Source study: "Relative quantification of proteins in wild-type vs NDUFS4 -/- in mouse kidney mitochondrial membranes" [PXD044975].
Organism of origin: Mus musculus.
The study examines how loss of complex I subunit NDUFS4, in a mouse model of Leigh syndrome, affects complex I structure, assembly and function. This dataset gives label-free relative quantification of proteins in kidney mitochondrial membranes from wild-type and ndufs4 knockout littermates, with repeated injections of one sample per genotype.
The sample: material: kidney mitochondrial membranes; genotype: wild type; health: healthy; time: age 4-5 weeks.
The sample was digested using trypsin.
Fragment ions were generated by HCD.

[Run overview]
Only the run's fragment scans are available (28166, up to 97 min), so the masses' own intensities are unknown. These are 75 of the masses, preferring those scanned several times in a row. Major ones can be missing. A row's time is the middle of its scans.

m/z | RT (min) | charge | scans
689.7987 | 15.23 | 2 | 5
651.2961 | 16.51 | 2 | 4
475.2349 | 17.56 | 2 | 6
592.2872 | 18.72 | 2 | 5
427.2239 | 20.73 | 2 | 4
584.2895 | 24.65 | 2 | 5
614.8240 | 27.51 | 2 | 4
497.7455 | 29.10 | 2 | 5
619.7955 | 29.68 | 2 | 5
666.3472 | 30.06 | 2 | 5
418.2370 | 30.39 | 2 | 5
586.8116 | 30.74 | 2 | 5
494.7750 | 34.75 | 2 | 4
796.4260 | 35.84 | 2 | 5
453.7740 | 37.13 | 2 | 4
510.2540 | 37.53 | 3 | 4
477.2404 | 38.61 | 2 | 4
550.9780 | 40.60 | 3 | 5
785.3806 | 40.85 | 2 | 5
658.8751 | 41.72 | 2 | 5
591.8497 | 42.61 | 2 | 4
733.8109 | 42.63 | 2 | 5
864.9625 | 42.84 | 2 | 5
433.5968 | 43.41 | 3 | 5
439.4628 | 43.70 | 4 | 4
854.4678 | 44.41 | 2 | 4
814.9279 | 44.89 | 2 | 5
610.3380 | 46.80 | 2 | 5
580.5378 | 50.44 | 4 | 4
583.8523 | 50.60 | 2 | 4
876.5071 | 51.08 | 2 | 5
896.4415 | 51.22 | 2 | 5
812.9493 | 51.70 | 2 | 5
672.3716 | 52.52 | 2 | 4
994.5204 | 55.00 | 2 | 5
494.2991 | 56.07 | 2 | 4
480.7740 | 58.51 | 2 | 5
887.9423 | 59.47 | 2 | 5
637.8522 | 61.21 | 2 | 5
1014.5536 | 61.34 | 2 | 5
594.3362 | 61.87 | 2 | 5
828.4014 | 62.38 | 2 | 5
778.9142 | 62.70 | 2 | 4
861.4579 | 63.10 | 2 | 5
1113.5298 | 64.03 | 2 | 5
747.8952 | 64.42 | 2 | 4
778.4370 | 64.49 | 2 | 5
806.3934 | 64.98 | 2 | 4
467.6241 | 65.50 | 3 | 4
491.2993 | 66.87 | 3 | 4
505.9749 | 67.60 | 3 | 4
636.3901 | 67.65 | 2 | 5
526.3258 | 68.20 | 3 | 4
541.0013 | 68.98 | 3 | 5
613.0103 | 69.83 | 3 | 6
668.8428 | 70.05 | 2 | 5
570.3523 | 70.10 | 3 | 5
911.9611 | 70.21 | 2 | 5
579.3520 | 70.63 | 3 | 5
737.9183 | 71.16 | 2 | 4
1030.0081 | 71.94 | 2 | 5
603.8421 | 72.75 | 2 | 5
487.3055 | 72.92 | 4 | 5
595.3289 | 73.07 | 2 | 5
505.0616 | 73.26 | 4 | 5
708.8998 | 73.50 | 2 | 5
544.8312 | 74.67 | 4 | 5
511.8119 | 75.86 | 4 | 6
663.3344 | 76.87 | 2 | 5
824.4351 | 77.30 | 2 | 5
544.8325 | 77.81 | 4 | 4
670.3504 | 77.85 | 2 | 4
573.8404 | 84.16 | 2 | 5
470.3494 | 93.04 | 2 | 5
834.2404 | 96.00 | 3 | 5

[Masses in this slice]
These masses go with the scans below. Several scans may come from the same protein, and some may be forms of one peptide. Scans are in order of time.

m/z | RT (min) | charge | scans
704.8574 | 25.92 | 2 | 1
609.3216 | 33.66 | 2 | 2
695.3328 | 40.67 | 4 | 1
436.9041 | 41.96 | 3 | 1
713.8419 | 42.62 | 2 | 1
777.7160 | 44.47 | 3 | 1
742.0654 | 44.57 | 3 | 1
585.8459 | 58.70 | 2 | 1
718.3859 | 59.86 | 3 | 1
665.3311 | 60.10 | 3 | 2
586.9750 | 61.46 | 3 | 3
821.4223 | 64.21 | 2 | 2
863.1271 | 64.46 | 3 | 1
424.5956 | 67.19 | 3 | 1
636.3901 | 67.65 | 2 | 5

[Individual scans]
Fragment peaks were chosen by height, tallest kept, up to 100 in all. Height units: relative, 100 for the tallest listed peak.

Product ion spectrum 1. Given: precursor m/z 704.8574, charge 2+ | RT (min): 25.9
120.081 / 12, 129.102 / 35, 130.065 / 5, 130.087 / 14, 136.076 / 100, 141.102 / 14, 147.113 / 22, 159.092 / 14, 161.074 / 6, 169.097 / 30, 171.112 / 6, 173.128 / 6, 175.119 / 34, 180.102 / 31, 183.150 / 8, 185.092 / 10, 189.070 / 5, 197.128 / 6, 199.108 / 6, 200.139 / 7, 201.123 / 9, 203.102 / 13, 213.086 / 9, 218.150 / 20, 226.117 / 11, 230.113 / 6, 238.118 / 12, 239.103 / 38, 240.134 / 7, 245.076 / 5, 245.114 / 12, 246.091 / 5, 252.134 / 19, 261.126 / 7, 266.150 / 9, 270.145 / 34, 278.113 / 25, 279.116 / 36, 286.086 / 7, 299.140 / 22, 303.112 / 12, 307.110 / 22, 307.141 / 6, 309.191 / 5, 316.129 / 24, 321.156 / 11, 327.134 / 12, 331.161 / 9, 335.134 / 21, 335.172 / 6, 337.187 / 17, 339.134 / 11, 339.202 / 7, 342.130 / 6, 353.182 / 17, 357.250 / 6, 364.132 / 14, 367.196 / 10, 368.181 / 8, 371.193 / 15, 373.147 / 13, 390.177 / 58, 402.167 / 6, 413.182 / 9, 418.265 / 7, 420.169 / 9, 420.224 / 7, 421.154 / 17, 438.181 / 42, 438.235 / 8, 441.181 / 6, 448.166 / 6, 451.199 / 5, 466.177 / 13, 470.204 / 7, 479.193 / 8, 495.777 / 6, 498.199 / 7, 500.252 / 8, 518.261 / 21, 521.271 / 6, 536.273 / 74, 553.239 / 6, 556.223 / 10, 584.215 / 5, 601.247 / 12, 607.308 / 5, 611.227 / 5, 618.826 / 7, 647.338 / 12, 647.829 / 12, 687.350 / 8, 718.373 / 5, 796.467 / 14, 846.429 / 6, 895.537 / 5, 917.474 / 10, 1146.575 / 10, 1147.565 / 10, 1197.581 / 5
Matched peaks: {"147.113": "y(1) +K", "218.150": "y(2) +A", "418.265": "y(4) +TV", "796.467": "y(7) +HQL", "895.537": "y(8) +V", "618.826": "y(11) 2+ +PDE", "647.338": "y(12) 2+ +G", "129.102": "y(1)-H2O", "130.087": "y(1)-NH3", "200.139": "y(2)-H2O", "201.123": "y(2)-NH3"}
Proposed peptide: DGPDEVHQLTVAK
Match probability: 0.90

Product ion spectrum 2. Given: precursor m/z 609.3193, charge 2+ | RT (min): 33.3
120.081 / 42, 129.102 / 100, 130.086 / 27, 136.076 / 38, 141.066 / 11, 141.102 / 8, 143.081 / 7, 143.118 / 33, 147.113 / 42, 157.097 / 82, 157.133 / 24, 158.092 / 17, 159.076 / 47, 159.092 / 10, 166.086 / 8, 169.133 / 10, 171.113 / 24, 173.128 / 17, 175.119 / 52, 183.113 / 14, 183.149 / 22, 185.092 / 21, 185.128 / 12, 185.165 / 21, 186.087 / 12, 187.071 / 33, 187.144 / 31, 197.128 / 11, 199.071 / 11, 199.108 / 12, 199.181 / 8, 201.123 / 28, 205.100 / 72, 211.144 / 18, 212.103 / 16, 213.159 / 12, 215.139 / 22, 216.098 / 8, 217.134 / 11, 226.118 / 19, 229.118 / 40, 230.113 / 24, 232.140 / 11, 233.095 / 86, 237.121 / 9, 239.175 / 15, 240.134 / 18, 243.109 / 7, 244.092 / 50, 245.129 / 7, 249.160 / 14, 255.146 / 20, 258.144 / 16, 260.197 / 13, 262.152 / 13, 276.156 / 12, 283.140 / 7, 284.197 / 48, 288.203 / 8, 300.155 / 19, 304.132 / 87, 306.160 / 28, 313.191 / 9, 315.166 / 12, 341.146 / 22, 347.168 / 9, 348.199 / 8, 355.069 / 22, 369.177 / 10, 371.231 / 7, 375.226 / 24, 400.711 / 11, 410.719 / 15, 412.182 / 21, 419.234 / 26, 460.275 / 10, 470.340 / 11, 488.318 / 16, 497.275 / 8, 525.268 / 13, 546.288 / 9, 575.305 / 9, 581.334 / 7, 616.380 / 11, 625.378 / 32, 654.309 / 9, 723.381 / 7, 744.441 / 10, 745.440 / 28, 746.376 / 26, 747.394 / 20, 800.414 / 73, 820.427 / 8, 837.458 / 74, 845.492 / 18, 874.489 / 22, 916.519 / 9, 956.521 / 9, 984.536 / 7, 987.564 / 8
Matched peaks: {"147.113": "y(1) +K", "276.156": "y(2) +E", "460.275": "y(4) +AL", "575.305": "y(5) +D", "800.414": "y(7) +PQ", "400.711": "y(7) 2+", "984.536": "y(9) +AI", "233.095": "b(2) +TM", "304.132": "b(3) +A", "129.102": "y(1)-H2O", "130.086": "y(1)-NH3", "258.144": "y(2)-H2O", "371.231": "y(3)-H2O", "205.100": "a(2)", "300.155": "int DAL", "341.146": "int PQD", "412.182": "int PQDA", "525.268": "int PQDAL", "654.309": "int PQDALE"}
Proposed peptide: TMAIPQDALEK picked at isotope +1
Match probability: 0.99

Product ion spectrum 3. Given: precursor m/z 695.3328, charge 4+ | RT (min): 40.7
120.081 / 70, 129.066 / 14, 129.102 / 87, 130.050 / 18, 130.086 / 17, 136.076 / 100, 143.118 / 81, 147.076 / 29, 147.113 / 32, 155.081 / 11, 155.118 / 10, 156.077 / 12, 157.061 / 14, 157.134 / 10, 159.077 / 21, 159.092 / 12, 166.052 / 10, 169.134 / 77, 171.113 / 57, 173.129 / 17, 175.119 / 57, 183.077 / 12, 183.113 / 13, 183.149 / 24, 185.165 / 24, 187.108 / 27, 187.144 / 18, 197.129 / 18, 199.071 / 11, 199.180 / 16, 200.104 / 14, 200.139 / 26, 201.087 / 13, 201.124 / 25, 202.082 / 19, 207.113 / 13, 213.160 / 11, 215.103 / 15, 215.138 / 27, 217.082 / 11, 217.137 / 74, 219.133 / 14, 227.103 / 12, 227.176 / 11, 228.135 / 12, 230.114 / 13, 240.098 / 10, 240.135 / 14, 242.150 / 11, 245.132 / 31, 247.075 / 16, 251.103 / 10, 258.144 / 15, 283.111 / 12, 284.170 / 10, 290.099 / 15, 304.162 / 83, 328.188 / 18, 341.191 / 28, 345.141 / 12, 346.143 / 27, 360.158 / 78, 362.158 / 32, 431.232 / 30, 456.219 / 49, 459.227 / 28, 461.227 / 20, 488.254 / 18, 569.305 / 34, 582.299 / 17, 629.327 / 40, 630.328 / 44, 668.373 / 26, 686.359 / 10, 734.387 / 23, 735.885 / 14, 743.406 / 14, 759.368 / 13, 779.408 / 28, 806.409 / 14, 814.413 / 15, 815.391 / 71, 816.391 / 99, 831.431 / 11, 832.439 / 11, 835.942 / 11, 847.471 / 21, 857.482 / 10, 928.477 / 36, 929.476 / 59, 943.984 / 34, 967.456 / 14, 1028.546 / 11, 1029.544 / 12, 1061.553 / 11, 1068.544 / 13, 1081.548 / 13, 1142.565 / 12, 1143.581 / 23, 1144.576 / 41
Matched peaks: {"147.113": "y(1) +K", "284.170": "y(2) +H", "341.191": "y(3) +G", "456.219": "y(4) +N[+0.9840]", "569.305": "y(5) +I", "668.373": "y(6) +V", "831.431": "y(7) +Y", "967.456": "y(17) 2+", "171.113": "b(2) +VA", "258.144": "b(3) +S", "816.391": "b(16) 2+", "129.102": "y(1)-H2O", "130.086": "y(1)-NH3", "814.413": "y(7)-NH3", "815.391": "y(14)-NH3 2+", "240.135": "b(3)-H2O", "143.118": "a(2)", "290.099": "int SSD", "328.188": "int VIN[+0.9840]", "136.076": "imm(Y)", "832.439": "y(7) isotope"}
Proposed peptide: VASSDASNIEASIKEEDNSYVIN[+0.9840]GHK
Match probability: 0.90

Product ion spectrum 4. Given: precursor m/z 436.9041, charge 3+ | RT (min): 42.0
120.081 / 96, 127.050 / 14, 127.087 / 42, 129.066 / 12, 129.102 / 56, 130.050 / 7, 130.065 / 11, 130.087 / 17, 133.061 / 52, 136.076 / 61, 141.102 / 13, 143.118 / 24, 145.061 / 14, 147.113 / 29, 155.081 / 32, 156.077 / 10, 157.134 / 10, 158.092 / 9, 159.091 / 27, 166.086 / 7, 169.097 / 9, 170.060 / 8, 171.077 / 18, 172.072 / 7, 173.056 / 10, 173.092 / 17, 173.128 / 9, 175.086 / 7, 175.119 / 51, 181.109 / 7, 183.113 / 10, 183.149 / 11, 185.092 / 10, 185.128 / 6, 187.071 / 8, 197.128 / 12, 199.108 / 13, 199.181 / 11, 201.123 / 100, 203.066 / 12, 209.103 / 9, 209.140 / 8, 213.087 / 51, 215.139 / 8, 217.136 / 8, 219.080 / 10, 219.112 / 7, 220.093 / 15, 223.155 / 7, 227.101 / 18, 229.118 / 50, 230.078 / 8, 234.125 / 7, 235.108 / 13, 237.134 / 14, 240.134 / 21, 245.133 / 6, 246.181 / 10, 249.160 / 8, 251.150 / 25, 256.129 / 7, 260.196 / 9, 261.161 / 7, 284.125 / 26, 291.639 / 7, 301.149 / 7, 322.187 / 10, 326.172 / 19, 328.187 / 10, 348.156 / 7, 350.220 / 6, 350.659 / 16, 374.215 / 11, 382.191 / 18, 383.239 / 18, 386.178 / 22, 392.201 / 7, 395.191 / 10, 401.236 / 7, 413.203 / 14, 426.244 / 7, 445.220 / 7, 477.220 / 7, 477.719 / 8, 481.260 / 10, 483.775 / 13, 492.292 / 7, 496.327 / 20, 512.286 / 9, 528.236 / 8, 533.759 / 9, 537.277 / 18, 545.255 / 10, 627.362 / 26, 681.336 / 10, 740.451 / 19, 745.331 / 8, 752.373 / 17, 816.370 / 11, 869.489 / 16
Matched peaks: {"147.113": "y(1) +K", "246.181": "y(2) +V", "383.239": "y(3) +H", "496.327": "y(4) +L", "627.362": "y(5) +M", "740.451": "y(6) +L", "869.489": "y(7) +E", "483.775": "y(8) 2+ +P", "512.286": "y(9) 2+ +G", "173.056": "b(2) +DG", "129.102": "y(1)-H2O", "130.087": "y(1)-NH3", "426.244": "y(7)-H2O 2+", "145.061": "a(2)"}
Proposed peptide: DGIGPELMLHVK
Match probability: 0.90

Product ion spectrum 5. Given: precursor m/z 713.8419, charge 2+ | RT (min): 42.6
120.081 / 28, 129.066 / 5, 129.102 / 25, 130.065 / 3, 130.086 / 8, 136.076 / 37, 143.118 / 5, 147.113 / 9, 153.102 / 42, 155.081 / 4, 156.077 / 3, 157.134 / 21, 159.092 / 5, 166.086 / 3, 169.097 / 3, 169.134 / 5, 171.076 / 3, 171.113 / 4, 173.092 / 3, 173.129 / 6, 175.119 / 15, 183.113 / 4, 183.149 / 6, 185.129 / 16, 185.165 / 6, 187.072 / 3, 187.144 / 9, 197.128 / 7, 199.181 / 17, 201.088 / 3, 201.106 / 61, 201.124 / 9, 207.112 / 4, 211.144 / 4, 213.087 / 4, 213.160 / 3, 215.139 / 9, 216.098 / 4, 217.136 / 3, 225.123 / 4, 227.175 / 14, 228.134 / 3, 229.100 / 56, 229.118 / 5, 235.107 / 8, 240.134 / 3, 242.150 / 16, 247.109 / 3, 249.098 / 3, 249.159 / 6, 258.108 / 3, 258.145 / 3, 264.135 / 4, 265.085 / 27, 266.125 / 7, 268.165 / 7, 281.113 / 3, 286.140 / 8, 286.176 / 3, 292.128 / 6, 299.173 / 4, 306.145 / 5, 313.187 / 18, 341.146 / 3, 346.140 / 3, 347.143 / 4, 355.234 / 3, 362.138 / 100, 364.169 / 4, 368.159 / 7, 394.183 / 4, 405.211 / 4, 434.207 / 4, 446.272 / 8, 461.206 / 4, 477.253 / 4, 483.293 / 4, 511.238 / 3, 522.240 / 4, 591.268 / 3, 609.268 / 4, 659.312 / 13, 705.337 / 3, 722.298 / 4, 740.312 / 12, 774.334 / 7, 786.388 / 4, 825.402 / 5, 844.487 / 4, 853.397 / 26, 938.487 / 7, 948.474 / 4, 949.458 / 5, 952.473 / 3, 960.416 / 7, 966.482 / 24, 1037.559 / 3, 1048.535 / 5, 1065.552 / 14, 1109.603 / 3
Matched peaks: {"265.085": "y(2) +MD", "362.138": "y(3) +P", "461.206": "y(4) +V", "266.125": "b(2) +HQ", "394.183": "b(3) +Q", "522.240": "b(4) +Q", "609.268": "b(5) +S", "740.312": "b(6) +M", "853.397": "b(7) +L", "966.482": "b(8) +L", "1065.552": "b(9) +V", "249.098": "b(2)-NH3", "591.268": "b(5)-H2O", "722.298": "b(6)-H2O", "948.474": "b(8)-H2O", "949.458": "b(8)-NH3", "825.402": "a(7)", "938.487": "a(8)", "1037.559": "a(9)", "705.337": "p-NH3 2+"}
Proposed peptide: HQQQSMLLVPMD
Match probability: 0.99

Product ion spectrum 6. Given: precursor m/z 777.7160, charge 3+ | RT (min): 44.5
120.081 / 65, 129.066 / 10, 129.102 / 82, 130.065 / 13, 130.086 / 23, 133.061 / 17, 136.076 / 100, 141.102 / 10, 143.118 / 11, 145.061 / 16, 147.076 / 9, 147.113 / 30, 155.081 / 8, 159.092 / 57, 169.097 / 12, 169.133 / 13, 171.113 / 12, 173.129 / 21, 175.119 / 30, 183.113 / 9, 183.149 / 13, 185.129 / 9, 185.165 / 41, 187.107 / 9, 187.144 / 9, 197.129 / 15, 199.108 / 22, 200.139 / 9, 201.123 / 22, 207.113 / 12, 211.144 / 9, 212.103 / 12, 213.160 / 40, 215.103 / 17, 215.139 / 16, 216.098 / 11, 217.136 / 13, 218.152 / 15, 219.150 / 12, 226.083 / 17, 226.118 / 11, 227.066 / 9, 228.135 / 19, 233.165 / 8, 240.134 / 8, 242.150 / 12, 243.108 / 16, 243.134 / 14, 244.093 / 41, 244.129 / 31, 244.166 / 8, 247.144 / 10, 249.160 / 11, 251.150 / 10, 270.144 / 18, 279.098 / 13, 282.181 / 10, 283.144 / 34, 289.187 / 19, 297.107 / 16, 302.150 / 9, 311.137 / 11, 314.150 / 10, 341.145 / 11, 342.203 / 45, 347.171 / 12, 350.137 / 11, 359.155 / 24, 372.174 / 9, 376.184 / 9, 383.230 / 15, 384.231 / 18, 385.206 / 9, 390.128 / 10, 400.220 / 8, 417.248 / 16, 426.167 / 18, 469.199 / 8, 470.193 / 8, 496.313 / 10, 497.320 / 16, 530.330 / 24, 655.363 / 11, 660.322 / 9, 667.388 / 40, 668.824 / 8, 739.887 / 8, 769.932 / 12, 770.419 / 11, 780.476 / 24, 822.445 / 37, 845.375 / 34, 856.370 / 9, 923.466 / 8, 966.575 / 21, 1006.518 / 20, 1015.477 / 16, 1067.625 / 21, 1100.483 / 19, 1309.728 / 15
Matched peaks: {"147.113": "y(1) +K", "218.152": "y(2) +A", "289.187": "y(3) +A", "417.248": "y(4) +Q", "530.330": "y(5) +L", "667.388": "y(6) +H", "780.476": "y(7) +I", "966.575": "y(9) +SV", "1067.625": "y(10) +T", "1309.728": "y(12) +NQ", "655.363": "y(12) 2+", "145.061": "b(2) +SG", "244.129": "b(3) +V", "359.155": "b(4) +D", "129.102": "y(1)-H2O", "130.086": "y(1)-NH3", "200.139": "y(2)-H2O", "201.123": "y(2)-NH3", "400.220": "y(4)-NH3", "739.887": "y(13)-NH3 2+", "226.118": "b(3)-H2O", "341.145": "b(4)-H2O", "469.199": "b(5)-H2O", "470.193": "b(5)-NH3", "350.137": "int YDA", "136.076": "imm(Y)", "159.092": "imm(W)"}
Proposed peptide: SGVDQYDAWNQTSVIHLQAAK
Match probability: 0.99

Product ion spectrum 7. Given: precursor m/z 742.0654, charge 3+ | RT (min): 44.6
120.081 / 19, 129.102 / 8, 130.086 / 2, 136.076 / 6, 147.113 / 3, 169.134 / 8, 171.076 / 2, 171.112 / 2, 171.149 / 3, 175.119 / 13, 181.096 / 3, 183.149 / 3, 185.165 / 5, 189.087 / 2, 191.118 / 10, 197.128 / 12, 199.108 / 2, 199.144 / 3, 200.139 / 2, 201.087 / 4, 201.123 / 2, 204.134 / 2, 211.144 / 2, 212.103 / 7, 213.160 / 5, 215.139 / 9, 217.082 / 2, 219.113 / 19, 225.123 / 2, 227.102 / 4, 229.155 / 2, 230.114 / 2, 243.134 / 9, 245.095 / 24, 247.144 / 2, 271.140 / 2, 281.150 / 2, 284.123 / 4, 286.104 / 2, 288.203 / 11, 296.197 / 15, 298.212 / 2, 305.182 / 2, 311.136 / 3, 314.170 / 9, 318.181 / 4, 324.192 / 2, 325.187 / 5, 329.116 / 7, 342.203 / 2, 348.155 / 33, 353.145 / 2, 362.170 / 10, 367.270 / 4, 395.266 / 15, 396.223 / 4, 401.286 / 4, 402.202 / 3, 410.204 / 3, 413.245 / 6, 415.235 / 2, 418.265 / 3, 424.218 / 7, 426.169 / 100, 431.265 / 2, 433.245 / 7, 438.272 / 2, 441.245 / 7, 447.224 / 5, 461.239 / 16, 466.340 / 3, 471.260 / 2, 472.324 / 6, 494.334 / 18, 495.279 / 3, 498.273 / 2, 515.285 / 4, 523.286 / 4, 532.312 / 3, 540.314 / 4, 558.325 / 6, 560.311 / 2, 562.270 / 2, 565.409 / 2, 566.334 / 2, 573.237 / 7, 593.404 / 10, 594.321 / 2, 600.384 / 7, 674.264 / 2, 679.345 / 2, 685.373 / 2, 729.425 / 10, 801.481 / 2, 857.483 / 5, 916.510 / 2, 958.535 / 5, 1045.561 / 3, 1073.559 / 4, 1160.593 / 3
Matched peaks: {"175.119": "y(1) +R", "288.203": "y(2) +L", "401.286": "y(3) +I", "472.324": "y(4) +A", "600.384": "y(5) +Q", "729.425": "y(6) +E", "857.483": "y(7) +Q", "958.535": "y(8) +T", "1073.559": "y(9) +D", "1160.593": "y(10) +S", "197.128": "b(2) +VP", "296.197": "b(3) +V", "395.266": "b(4) +V", "494.334": "b(5) +V", "593.404": "b(6) +V", "471.260": "y(8)-NH3 2+", "801.481": "b(8)-H2O", "169.134": "a(2)", "367.270": "a(4)", "466.340": "a(5)", "565.409": "a(6)", "284.123": "int PEG", "298.212": "int VVV"}
Proposed peptide: VPVVVVPEGSTSDTQEQAILR
Match probability: 0.99

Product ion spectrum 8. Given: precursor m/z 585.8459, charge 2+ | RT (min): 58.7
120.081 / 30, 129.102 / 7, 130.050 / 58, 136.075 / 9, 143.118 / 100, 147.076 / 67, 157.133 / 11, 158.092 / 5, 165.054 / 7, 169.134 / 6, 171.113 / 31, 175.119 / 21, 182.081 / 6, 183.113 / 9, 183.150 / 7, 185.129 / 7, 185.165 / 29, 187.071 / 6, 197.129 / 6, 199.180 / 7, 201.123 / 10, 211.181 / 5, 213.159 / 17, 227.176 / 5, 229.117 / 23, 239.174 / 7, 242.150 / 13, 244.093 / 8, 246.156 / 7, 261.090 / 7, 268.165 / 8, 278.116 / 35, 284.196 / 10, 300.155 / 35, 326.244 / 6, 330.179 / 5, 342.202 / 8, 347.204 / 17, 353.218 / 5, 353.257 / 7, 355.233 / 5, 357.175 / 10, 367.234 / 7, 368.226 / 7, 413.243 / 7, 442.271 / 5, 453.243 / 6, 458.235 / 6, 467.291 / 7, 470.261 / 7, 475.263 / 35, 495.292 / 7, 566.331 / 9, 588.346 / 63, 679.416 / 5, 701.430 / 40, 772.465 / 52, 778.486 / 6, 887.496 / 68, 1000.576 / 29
Matched peaks: {"175.119": "y(1) +R", "246.156": "y(2) +A", "347.204": "y(3) +T", "475.263": "y(4) +Q", "588.346": "y(5) +L", "701.430": "y(6) +L", "772.465": "y(7) +A", "887.496": "y(8) +D", "1000.576": "y(9) +L", "171.113": "b(2) +GI", "284.196": "b(3) +L", "470.261": "b(5) +DA", "158.092": "y(1)-NH3", "330.179": "y(3)-NH3", "458.235": "y(4)-NH3", "143.118": "a(2)", "157.133": "int AL-CO", "185.129": "int AL", "187.071": "int DA", "199.180": "int IL-CO", "201.123": "int LD-CO", "227.176": "int IL", "229.117": "int LD", "242.150": "int LQ", "300.155": "int LDA", "342.202": "int ILD", "355.233": "int LLQ"}
Proposed peptide: GILDALLQTAR
Match probability: 0.99

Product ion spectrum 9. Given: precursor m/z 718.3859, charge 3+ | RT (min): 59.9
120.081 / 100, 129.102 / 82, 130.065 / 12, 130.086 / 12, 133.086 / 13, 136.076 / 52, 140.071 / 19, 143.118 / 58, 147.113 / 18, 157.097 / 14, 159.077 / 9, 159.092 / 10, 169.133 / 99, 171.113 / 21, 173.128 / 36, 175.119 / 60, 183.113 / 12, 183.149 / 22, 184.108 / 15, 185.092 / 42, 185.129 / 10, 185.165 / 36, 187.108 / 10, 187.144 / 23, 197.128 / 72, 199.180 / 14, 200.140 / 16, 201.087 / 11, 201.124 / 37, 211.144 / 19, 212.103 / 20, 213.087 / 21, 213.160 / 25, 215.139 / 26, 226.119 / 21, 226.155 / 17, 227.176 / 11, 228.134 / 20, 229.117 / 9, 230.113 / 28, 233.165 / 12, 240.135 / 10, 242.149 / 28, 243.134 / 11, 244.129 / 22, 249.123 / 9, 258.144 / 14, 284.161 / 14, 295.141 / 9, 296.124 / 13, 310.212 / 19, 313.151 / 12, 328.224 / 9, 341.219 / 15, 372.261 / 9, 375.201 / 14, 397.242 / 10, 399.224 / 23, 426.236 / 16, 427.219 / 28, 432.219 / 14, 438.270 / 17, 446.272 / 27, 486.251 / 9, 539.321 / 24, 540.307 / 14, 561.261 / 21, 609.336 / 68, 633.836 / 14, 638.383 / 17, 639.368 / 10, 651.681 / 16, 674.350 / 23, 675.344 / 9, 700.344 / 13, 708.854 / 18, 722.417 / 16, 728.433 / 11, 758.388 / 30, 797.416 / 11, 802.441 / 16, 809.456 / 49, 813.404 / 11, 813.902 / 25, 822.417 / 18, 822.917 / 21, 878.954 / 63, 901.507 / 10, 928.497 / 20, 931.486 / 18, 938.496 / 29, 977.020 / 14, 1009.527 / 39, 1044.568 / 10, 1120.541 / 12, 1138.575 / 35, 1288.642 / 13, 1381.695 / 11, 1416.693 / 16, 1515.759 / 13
Matched peaks: {"175.119": "y(1) +R", "432.219": "y(3) +QE", "561.261": "y(4) +E", "674.350": "y(5) +L", "802.441": "y(6) +K", "931.486": "y(7) +E", "1044.568": "y(8) +L", "1288.642": "y(10) +DE", "1416.693": "y(11) +Q", "708.854": "y(11) 2+", "1515.759": "y(12) +V", "758.388": "y(12) 2+", "822.417": "y(13) 2+ +Q", "878.954": "y(14) 2+ +L", "928.497": "y(15) 2+ +V", "977.020": "y(16) 2+ +P", "651.681": "y(16) 3+", "201.124": "b(2) +IS", "397.242": "b(4) +PV", "638.383": "b(6) +LQ", "700.344": "y(11)-NH3 2+", "813.404": "y(13)-H2O 2+", "813.902": "y(13)-NH3 2+", "183.113": "b(2)-H2O", "173.128": "a(2)", "284.161": "int SPV", "310.212": "int PVL", "341.219": "int VLQ", "438.270": "int PVLQ", "822.917": "y(13) 2+ isotope"}
Proposed peptide: ISPVLQVQDELEKLEQER
Match probability: 0.99

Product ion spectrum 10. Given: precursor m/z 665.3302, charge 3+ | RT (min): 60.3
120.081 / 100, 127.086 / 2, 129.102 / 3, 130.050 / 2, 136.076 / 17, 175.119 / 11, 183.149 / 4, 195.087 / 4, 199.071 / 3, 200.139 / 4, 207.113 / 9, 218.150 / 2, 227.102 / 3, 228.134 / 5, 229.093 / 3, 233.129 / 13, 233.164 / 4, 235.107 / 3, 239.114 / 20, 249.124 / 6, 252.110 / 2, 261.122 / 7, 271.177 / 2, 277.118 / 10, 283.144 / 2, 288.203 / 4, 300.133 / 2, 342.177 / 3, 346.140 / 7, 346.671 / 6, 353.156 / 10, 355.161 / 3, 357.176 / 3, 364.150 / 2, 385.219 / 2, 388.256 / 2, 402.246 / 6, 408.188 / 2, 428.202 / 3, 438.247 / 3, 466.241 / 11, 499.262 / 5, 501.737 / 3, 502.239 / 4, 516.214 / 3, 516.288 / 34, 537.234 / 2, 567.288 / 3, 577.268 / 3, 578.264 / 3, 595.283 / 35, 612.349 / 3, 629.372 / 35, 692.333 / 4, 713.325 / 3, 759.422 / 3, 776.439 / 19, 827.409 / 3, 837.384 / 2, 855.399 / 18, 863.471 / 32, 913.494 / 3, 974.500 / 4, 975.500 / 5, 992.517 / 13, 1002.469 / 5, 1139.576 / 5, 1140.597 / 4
Matched peaks: {"175.119": "y(1) +R", "288.203": "y(2) +L", "402.246": "y(3) +N", "516.288": "y(4) +N", "629.372": "y(5) +I", "776.439": "y(6) +F", "863.471": "y(7) +S", "992.517": "y(8) +E", "1139.576": "y(9) +F", "239.114": "b(2) +TH", "353.156": "b(3) +N", "466.241": "b(4) +L", "595.283": "b(5) +E", "692.333": "b(6) +P", "346.671": "b(6) 2+", "855.399": "b(7) +Y", "428.202": "b(7) 2+", "1002.469": "b(8) +F", "501.737": "b(8) 2+", "271.177": "y(2)-NH3", "385.219": "y(3)-NH3", "499.262": "y(4)-NH3", "612.349": "y(5)-NH3", "974.500": "y(8)-H2O", "577.268": "b(5)-H2O", "837.384": "b(7)-H2O", "438.247": "a(4)", "567.288": "a(5)", "827.409": "a(7)", "200.139": "int NL-CO", "207.113": "int SF-CO", "227.102": "int EP", "228.134": "int NL", "229.093": "int NN", "233.129": "int PY-CO", "235.107": "int SF", "249.124": "int FE-CO", "252.110": "int HN", "261.122": "int PY", "277.118": "int FE", "342.177": "int INN", "346.140": "int FES-H2O", "357.176": "int NLE", "364.150": "int FES", "537.234": "int EPYF", "120.081": "imm(F)", "136.076": "imm(Y)", "975.500": "y(8)-H2O isotope"}
Proposed peptide: THNLEPYFESFINNLR
Match probability: 0.99

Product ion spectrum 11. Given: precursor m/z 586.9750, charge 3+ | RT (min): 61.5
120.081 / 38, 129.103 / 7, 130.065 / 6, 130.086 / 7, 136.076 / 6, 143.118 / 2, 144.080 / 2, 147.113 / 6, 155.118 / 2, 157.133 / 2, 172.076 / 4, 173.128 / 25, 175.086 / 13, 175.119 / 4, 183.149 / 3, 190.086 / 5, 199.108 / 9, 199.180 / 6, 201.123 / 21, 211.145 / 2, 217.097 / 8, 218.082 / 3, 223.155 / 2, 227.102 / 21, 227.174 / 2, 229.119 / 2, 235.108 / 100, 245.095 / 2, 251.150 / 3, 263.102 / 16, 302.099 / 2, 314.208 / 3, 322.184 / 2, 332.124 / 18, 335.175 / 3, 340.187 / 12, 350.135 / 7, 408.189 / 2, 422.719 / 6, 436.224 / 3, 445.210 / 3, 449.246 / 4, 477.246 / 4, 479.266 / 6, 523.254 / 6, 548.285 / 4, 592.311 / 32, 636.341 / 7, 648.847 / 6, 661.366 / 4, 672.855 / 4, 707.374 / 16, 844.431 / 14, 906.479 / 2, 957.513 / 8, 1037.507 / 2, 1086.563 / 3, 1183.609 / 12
Matched peaks: {"147.113": "y(1) +K", "335.175": "y(3) +GM", "436.224": "y(4) +T", "523.254": "y(5) +S", "636.341": "y(6) +L", "707.374": "y(7) +A", "844.431": "y(8) +H", "422.719": "y(8) 2+", "957.513": "y(9) +L", "479.266": "y(9) 2+", "1086.563": "y(10) +E", "1183.609": "y(11) +P", "592.311": "y(11) 2+", "648.847": "y(12) 2+ +L", "263.102": "b(2) +DF", "350.135": "b(3) +S", "129.103": "y(1)-H2O", "130.086": "y(1)-NH3", "245.095": "b(2)-H2O", "332.124": "b(3)-H2O", "445.210": "b(4)-H2O", "235.108": "a(2)", "173.128": "int SL-CO", "183.149": "int LP-CO", "199.108": "int PE-CO", "199.180": "int LL-CO", "201.123": "int SL", "211.145": "int LP", "223.155": "int LH-CO", "227.102": "int PE", "227.174": "int LL", "251.150": "int LH", "314.208": "int SLL", "322.184": "int LHA", "340.187": "int LPE", "477.246": "int PELH", "548.285": "int PELHA", "661.366": "int PELHAL", "120.081": "imm(F)"}
Proposed peptide: DFSLLPELHALSTGMK
Match probability: 0.99

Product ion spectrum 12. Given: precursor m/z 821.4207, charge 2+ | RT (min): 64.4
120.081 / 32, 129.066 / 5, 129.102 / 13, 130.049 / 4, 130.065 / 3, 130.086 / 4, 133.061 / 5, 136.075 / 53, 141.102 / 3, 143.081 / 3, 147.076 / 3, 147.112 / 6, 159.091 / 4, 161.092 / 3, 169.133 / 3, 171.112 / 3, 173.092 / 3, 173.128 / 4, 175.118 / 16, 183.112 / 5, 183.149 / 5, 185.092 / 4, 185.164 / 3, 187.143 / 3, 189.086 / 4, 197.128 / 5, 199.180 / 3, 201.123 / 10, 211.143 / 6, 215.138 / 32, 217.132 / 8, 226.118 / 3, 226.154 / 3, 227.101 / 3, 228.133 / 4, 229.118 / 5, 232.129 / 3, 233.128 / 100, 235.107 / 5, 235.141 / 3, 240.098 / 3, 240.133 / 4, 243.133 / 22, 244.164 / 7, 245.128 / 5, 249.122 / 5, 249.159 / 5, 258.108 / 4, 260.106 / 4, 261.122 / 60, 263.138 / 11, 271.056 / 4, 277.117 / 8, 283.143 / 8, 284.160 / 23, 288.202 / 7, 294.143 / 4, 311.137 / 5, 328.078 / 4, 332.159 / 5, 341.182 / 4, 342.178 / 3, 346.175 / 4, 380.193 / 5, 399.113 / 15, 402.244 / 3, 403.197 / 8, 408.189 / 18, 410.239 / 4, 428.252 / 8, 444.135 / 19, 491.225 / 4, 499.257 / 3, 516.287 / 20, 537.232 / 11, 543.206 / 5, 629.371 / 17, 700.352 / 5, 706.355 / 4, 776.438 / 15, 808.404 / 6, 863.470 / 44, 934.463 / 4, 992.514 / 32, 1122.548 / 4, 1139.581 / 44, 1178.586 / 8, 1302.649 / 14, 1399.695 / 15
Compared with scan 10, the neutral mass is about 352.14 Da lighter. Recurring here: scan 10's y(2), y(3), y(4), y(5), y(6), y(7), y(8) and y(9).
Matched peaks: {"175.118": "y(1) +R", "288.202": "y(2) +L", "402.244": "y(3) +N", "516.287": "y(4) +N", "629.371": "y(5) +I", "776.438": "y(6) +F", "863.470": "y(7) +S", "992.514": "y(8) +E", "1139.581": "y(9) +F", "1302.649": "y(10) +Y", "1399.695": "y(11) +P", "700.352": "y(11) 2+", "243.133": "b(2) +LE", "499.257": "y(4)-NH3", "1122.548": "y(9)-NH3", "215.138": "a(2)", "227.101": "int EP", "228.133": "int IN", "233.128": "int PY-CO", "235.107": "int SF", "249.122": "int FE-CO", "261.122": "int PY", "277.117": "int FE", "283.143": "int YF-CO", "311.137": "int YF", "342.178": "int INN", "408.189": "int PYF", "537.232": "int EPYF", "120.081": "imm(F)", "136.075": "imm(Y)"}
Proposed peptide: LEPYFESFINNLR
Match probability: 0.99

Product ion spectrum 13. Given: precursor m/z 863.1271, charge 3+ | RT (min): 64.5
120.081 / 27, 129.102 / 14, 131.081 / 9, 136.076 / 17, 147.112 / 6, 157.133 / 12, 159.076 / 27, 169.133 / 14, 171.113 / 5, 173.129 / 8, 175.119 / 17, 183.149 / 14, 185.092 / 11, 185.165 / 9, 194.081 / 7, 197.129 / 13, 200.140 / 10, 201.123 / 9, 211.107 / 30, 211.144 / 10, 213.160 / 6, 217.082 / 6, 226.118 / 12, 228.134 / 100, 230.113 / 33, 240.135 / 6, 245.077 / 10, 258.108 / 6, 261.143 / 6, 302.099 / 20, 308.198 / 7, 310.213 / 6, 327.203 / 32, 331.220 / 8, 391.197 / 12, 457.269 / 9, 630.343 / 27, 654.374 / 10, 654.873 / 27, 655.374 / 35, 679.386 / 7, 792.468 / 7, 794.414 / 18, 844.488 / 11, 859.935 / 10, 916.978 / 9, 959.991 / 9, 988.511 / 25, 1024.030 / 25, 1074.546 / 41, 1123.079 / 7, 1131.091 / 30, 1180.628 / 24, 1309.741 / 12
Matched peaks: {"175.119": "y(1) +R", "331.220": "y(2) +R", "630.343": "y(10) 2+", "794.414": "y(14) 2+", "859.935": "y(15) 2+ +M", "959.991": "y(17) 2+ +SL", "988.511": "y(18) 2+ +G", "1024.030": "y(19) 2+ +A", "1074.546": "y(20) 2+ +T", "1131.091": "y(21) 2+ +L", "1180.628": "y(22) 2+ +V", "228.134": "b(2) +VQ", "327.203": "b(3) +V", "211.107": "b(2)-NH3", "200.140": "a(2)", "173.129": "int SL-CO", "185.165": "int VL-CO", "201.123": "int SL", "213.160": "int VL", "230.113": "int TAG"}
Proposed peptide: VQVLTAGSLMGVGDMISQQLVERR
Match probability: 0.90

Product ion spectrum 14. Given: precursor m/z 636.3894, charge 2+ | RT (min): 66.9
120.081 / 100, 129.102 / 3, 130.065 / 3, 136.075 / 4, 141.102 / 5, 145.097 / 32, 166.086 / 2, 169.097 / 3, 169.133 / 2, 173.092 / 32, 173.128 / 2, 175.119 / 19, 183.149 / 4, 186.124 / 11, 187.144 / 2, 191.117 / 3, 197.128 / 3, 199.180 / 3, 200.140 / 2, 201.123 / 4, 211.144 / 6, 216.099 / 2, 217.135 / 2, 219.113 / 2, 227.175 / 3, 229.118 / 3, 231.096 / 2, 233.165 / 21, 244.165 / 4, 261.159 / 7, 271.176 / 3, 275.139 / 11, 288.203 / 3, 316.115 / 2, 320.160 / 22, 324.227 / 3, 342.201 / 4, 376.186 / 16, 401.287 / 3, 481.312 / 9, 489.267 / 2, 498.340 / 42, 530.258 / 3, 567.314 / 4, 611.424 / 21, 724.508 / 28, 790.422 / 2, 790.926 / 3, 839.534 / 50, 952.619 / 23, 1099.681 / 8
Matched peaks: {"175.119": "y(1) +R", "288.203": "y(2) +I", "401.287": "y(3) +L", "498.340": "y(4) +P", "611.424": "y(5) +L", "724.508": "y(6) +L", "839.534": "y(7) +D", "952.619": "y(8) +L", "1099.681": "y(9) +F", "173.092": "b(2) +TA", "320.160": "b(3) +F", "271.176": "y(2)-NH3", "481.312": "y(4)-NH3", "530.258": "b(5)-H2O", "145.097": "a(2)", "183.149": "int LP-CO", "191.117": "int AF-CO", "199.180": "int LL-CO", "201.123": "int LD-CO", "211.144": "int LP", "219.113": "int AF", "227.175": "int LL", "229.118": "int LD", "233.165": "int FL-CO", "261.159": "int FL", "324.227": "int LLP", "342.201": "int LDL", "376.186": "int FLD", "489.267": "int FLDL", "120.081": "imm(F)"}
Proposed peptide: TAFLDLLPLIR
Match probability: 0.99

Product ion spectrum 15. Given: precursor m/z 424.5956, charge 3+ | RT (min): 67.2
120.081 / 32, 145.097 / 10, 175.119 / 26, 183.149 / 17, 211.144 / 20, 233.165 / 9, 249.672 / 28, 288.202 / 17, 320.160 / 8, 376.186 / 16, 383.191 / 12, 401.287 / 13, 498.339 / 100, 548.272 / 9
The same neutral mass as scan 14, at another charge and at about the same time. Shared peaks include that scan's b(3), y(1), y(2), y(3) and y(4).
Matched peaks: {"175.119": "y(1) +R", "288.202": "y(2) +I", "401.287": "y(3) +L", "498.339": "y(4) +P", "249.672": "y(4) 2+", "320.160": "b(3) +TAF", "548.272": "b(5) +LD", "145.097": "a(2)", "183.149": "int LP-CO", "211.144": "int LP", "376.186": "int FLD", "120.081": "imm(F)"}
Proposed peptide: TAFLDLLPLIR
Match probability: 0.99

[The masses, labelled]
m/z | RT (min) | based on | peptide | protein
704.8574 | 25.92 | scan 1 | DGPDEVHQLTVAK | Acad10
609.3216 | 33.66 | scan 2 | TMAIPQDALEK picked at isotope +1 | Acad10
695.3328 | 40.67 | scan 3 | VASSDASNIEASIKEEDNSYVIN[+0.9840]GHK | a variant or close relative of Acad10
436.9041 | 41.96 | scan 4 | DGIGPELMLHVK | Idh3g
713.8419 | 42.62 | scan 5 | HQQQSMLLVPMD | Acad10
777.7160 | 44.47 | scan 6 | SGVDQYDAWNQTSVIHLQAAK | Acox2
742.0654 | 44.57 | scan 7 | VPVVVVPEGSTSDTQEQAILR | Rpn2
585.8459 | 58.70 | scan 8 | GILDALLQTAR | Slc25a35
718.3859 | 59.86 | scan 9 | ISPVLQVQDELEKLEQER | Slc12a1
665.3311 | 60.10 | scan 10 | THNLEPYFESFINNLR | KRT1 of Homo sapiens (or a close relative), a contaminant
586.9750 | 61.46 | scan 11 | DFSLLPELHALSTGMK | Acox2
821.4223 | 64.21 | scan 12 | LEPYFESFINNLR | KRT1 of Homo sapiens (or a close relative), a contaminant
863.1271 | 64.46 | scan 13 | VQVLTAGSLMGVGDMISQQLVERR | Mpv17
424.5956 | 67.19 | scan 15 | TAFLDLLPLIR | Acox2
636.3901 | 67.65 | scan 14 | TAFLDLLPLIR | Acox2

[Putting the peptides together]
- Scans 1, 2, 3 and 5: 4 peptides of Acyl-CoA dehydrogenase family member 10 (Acad10, Q8K370) or of its close relatives.
- Scans 6, 11, 14 and 15: 3 peptides of Peroxisomal acyl-coenzyme A oxidase 2 (Acox2, Q9QXD1). These scans cover residues 379-394, 524-544 and 607-617 of its 681 residues.
- Scans 10 and 12: 2 peptides of Keratin, type II cytoskeletal 1 (KRT1, P04264, Homo sapiens), a common contaminant. These scans cover residues 224-239 of its 644 residues.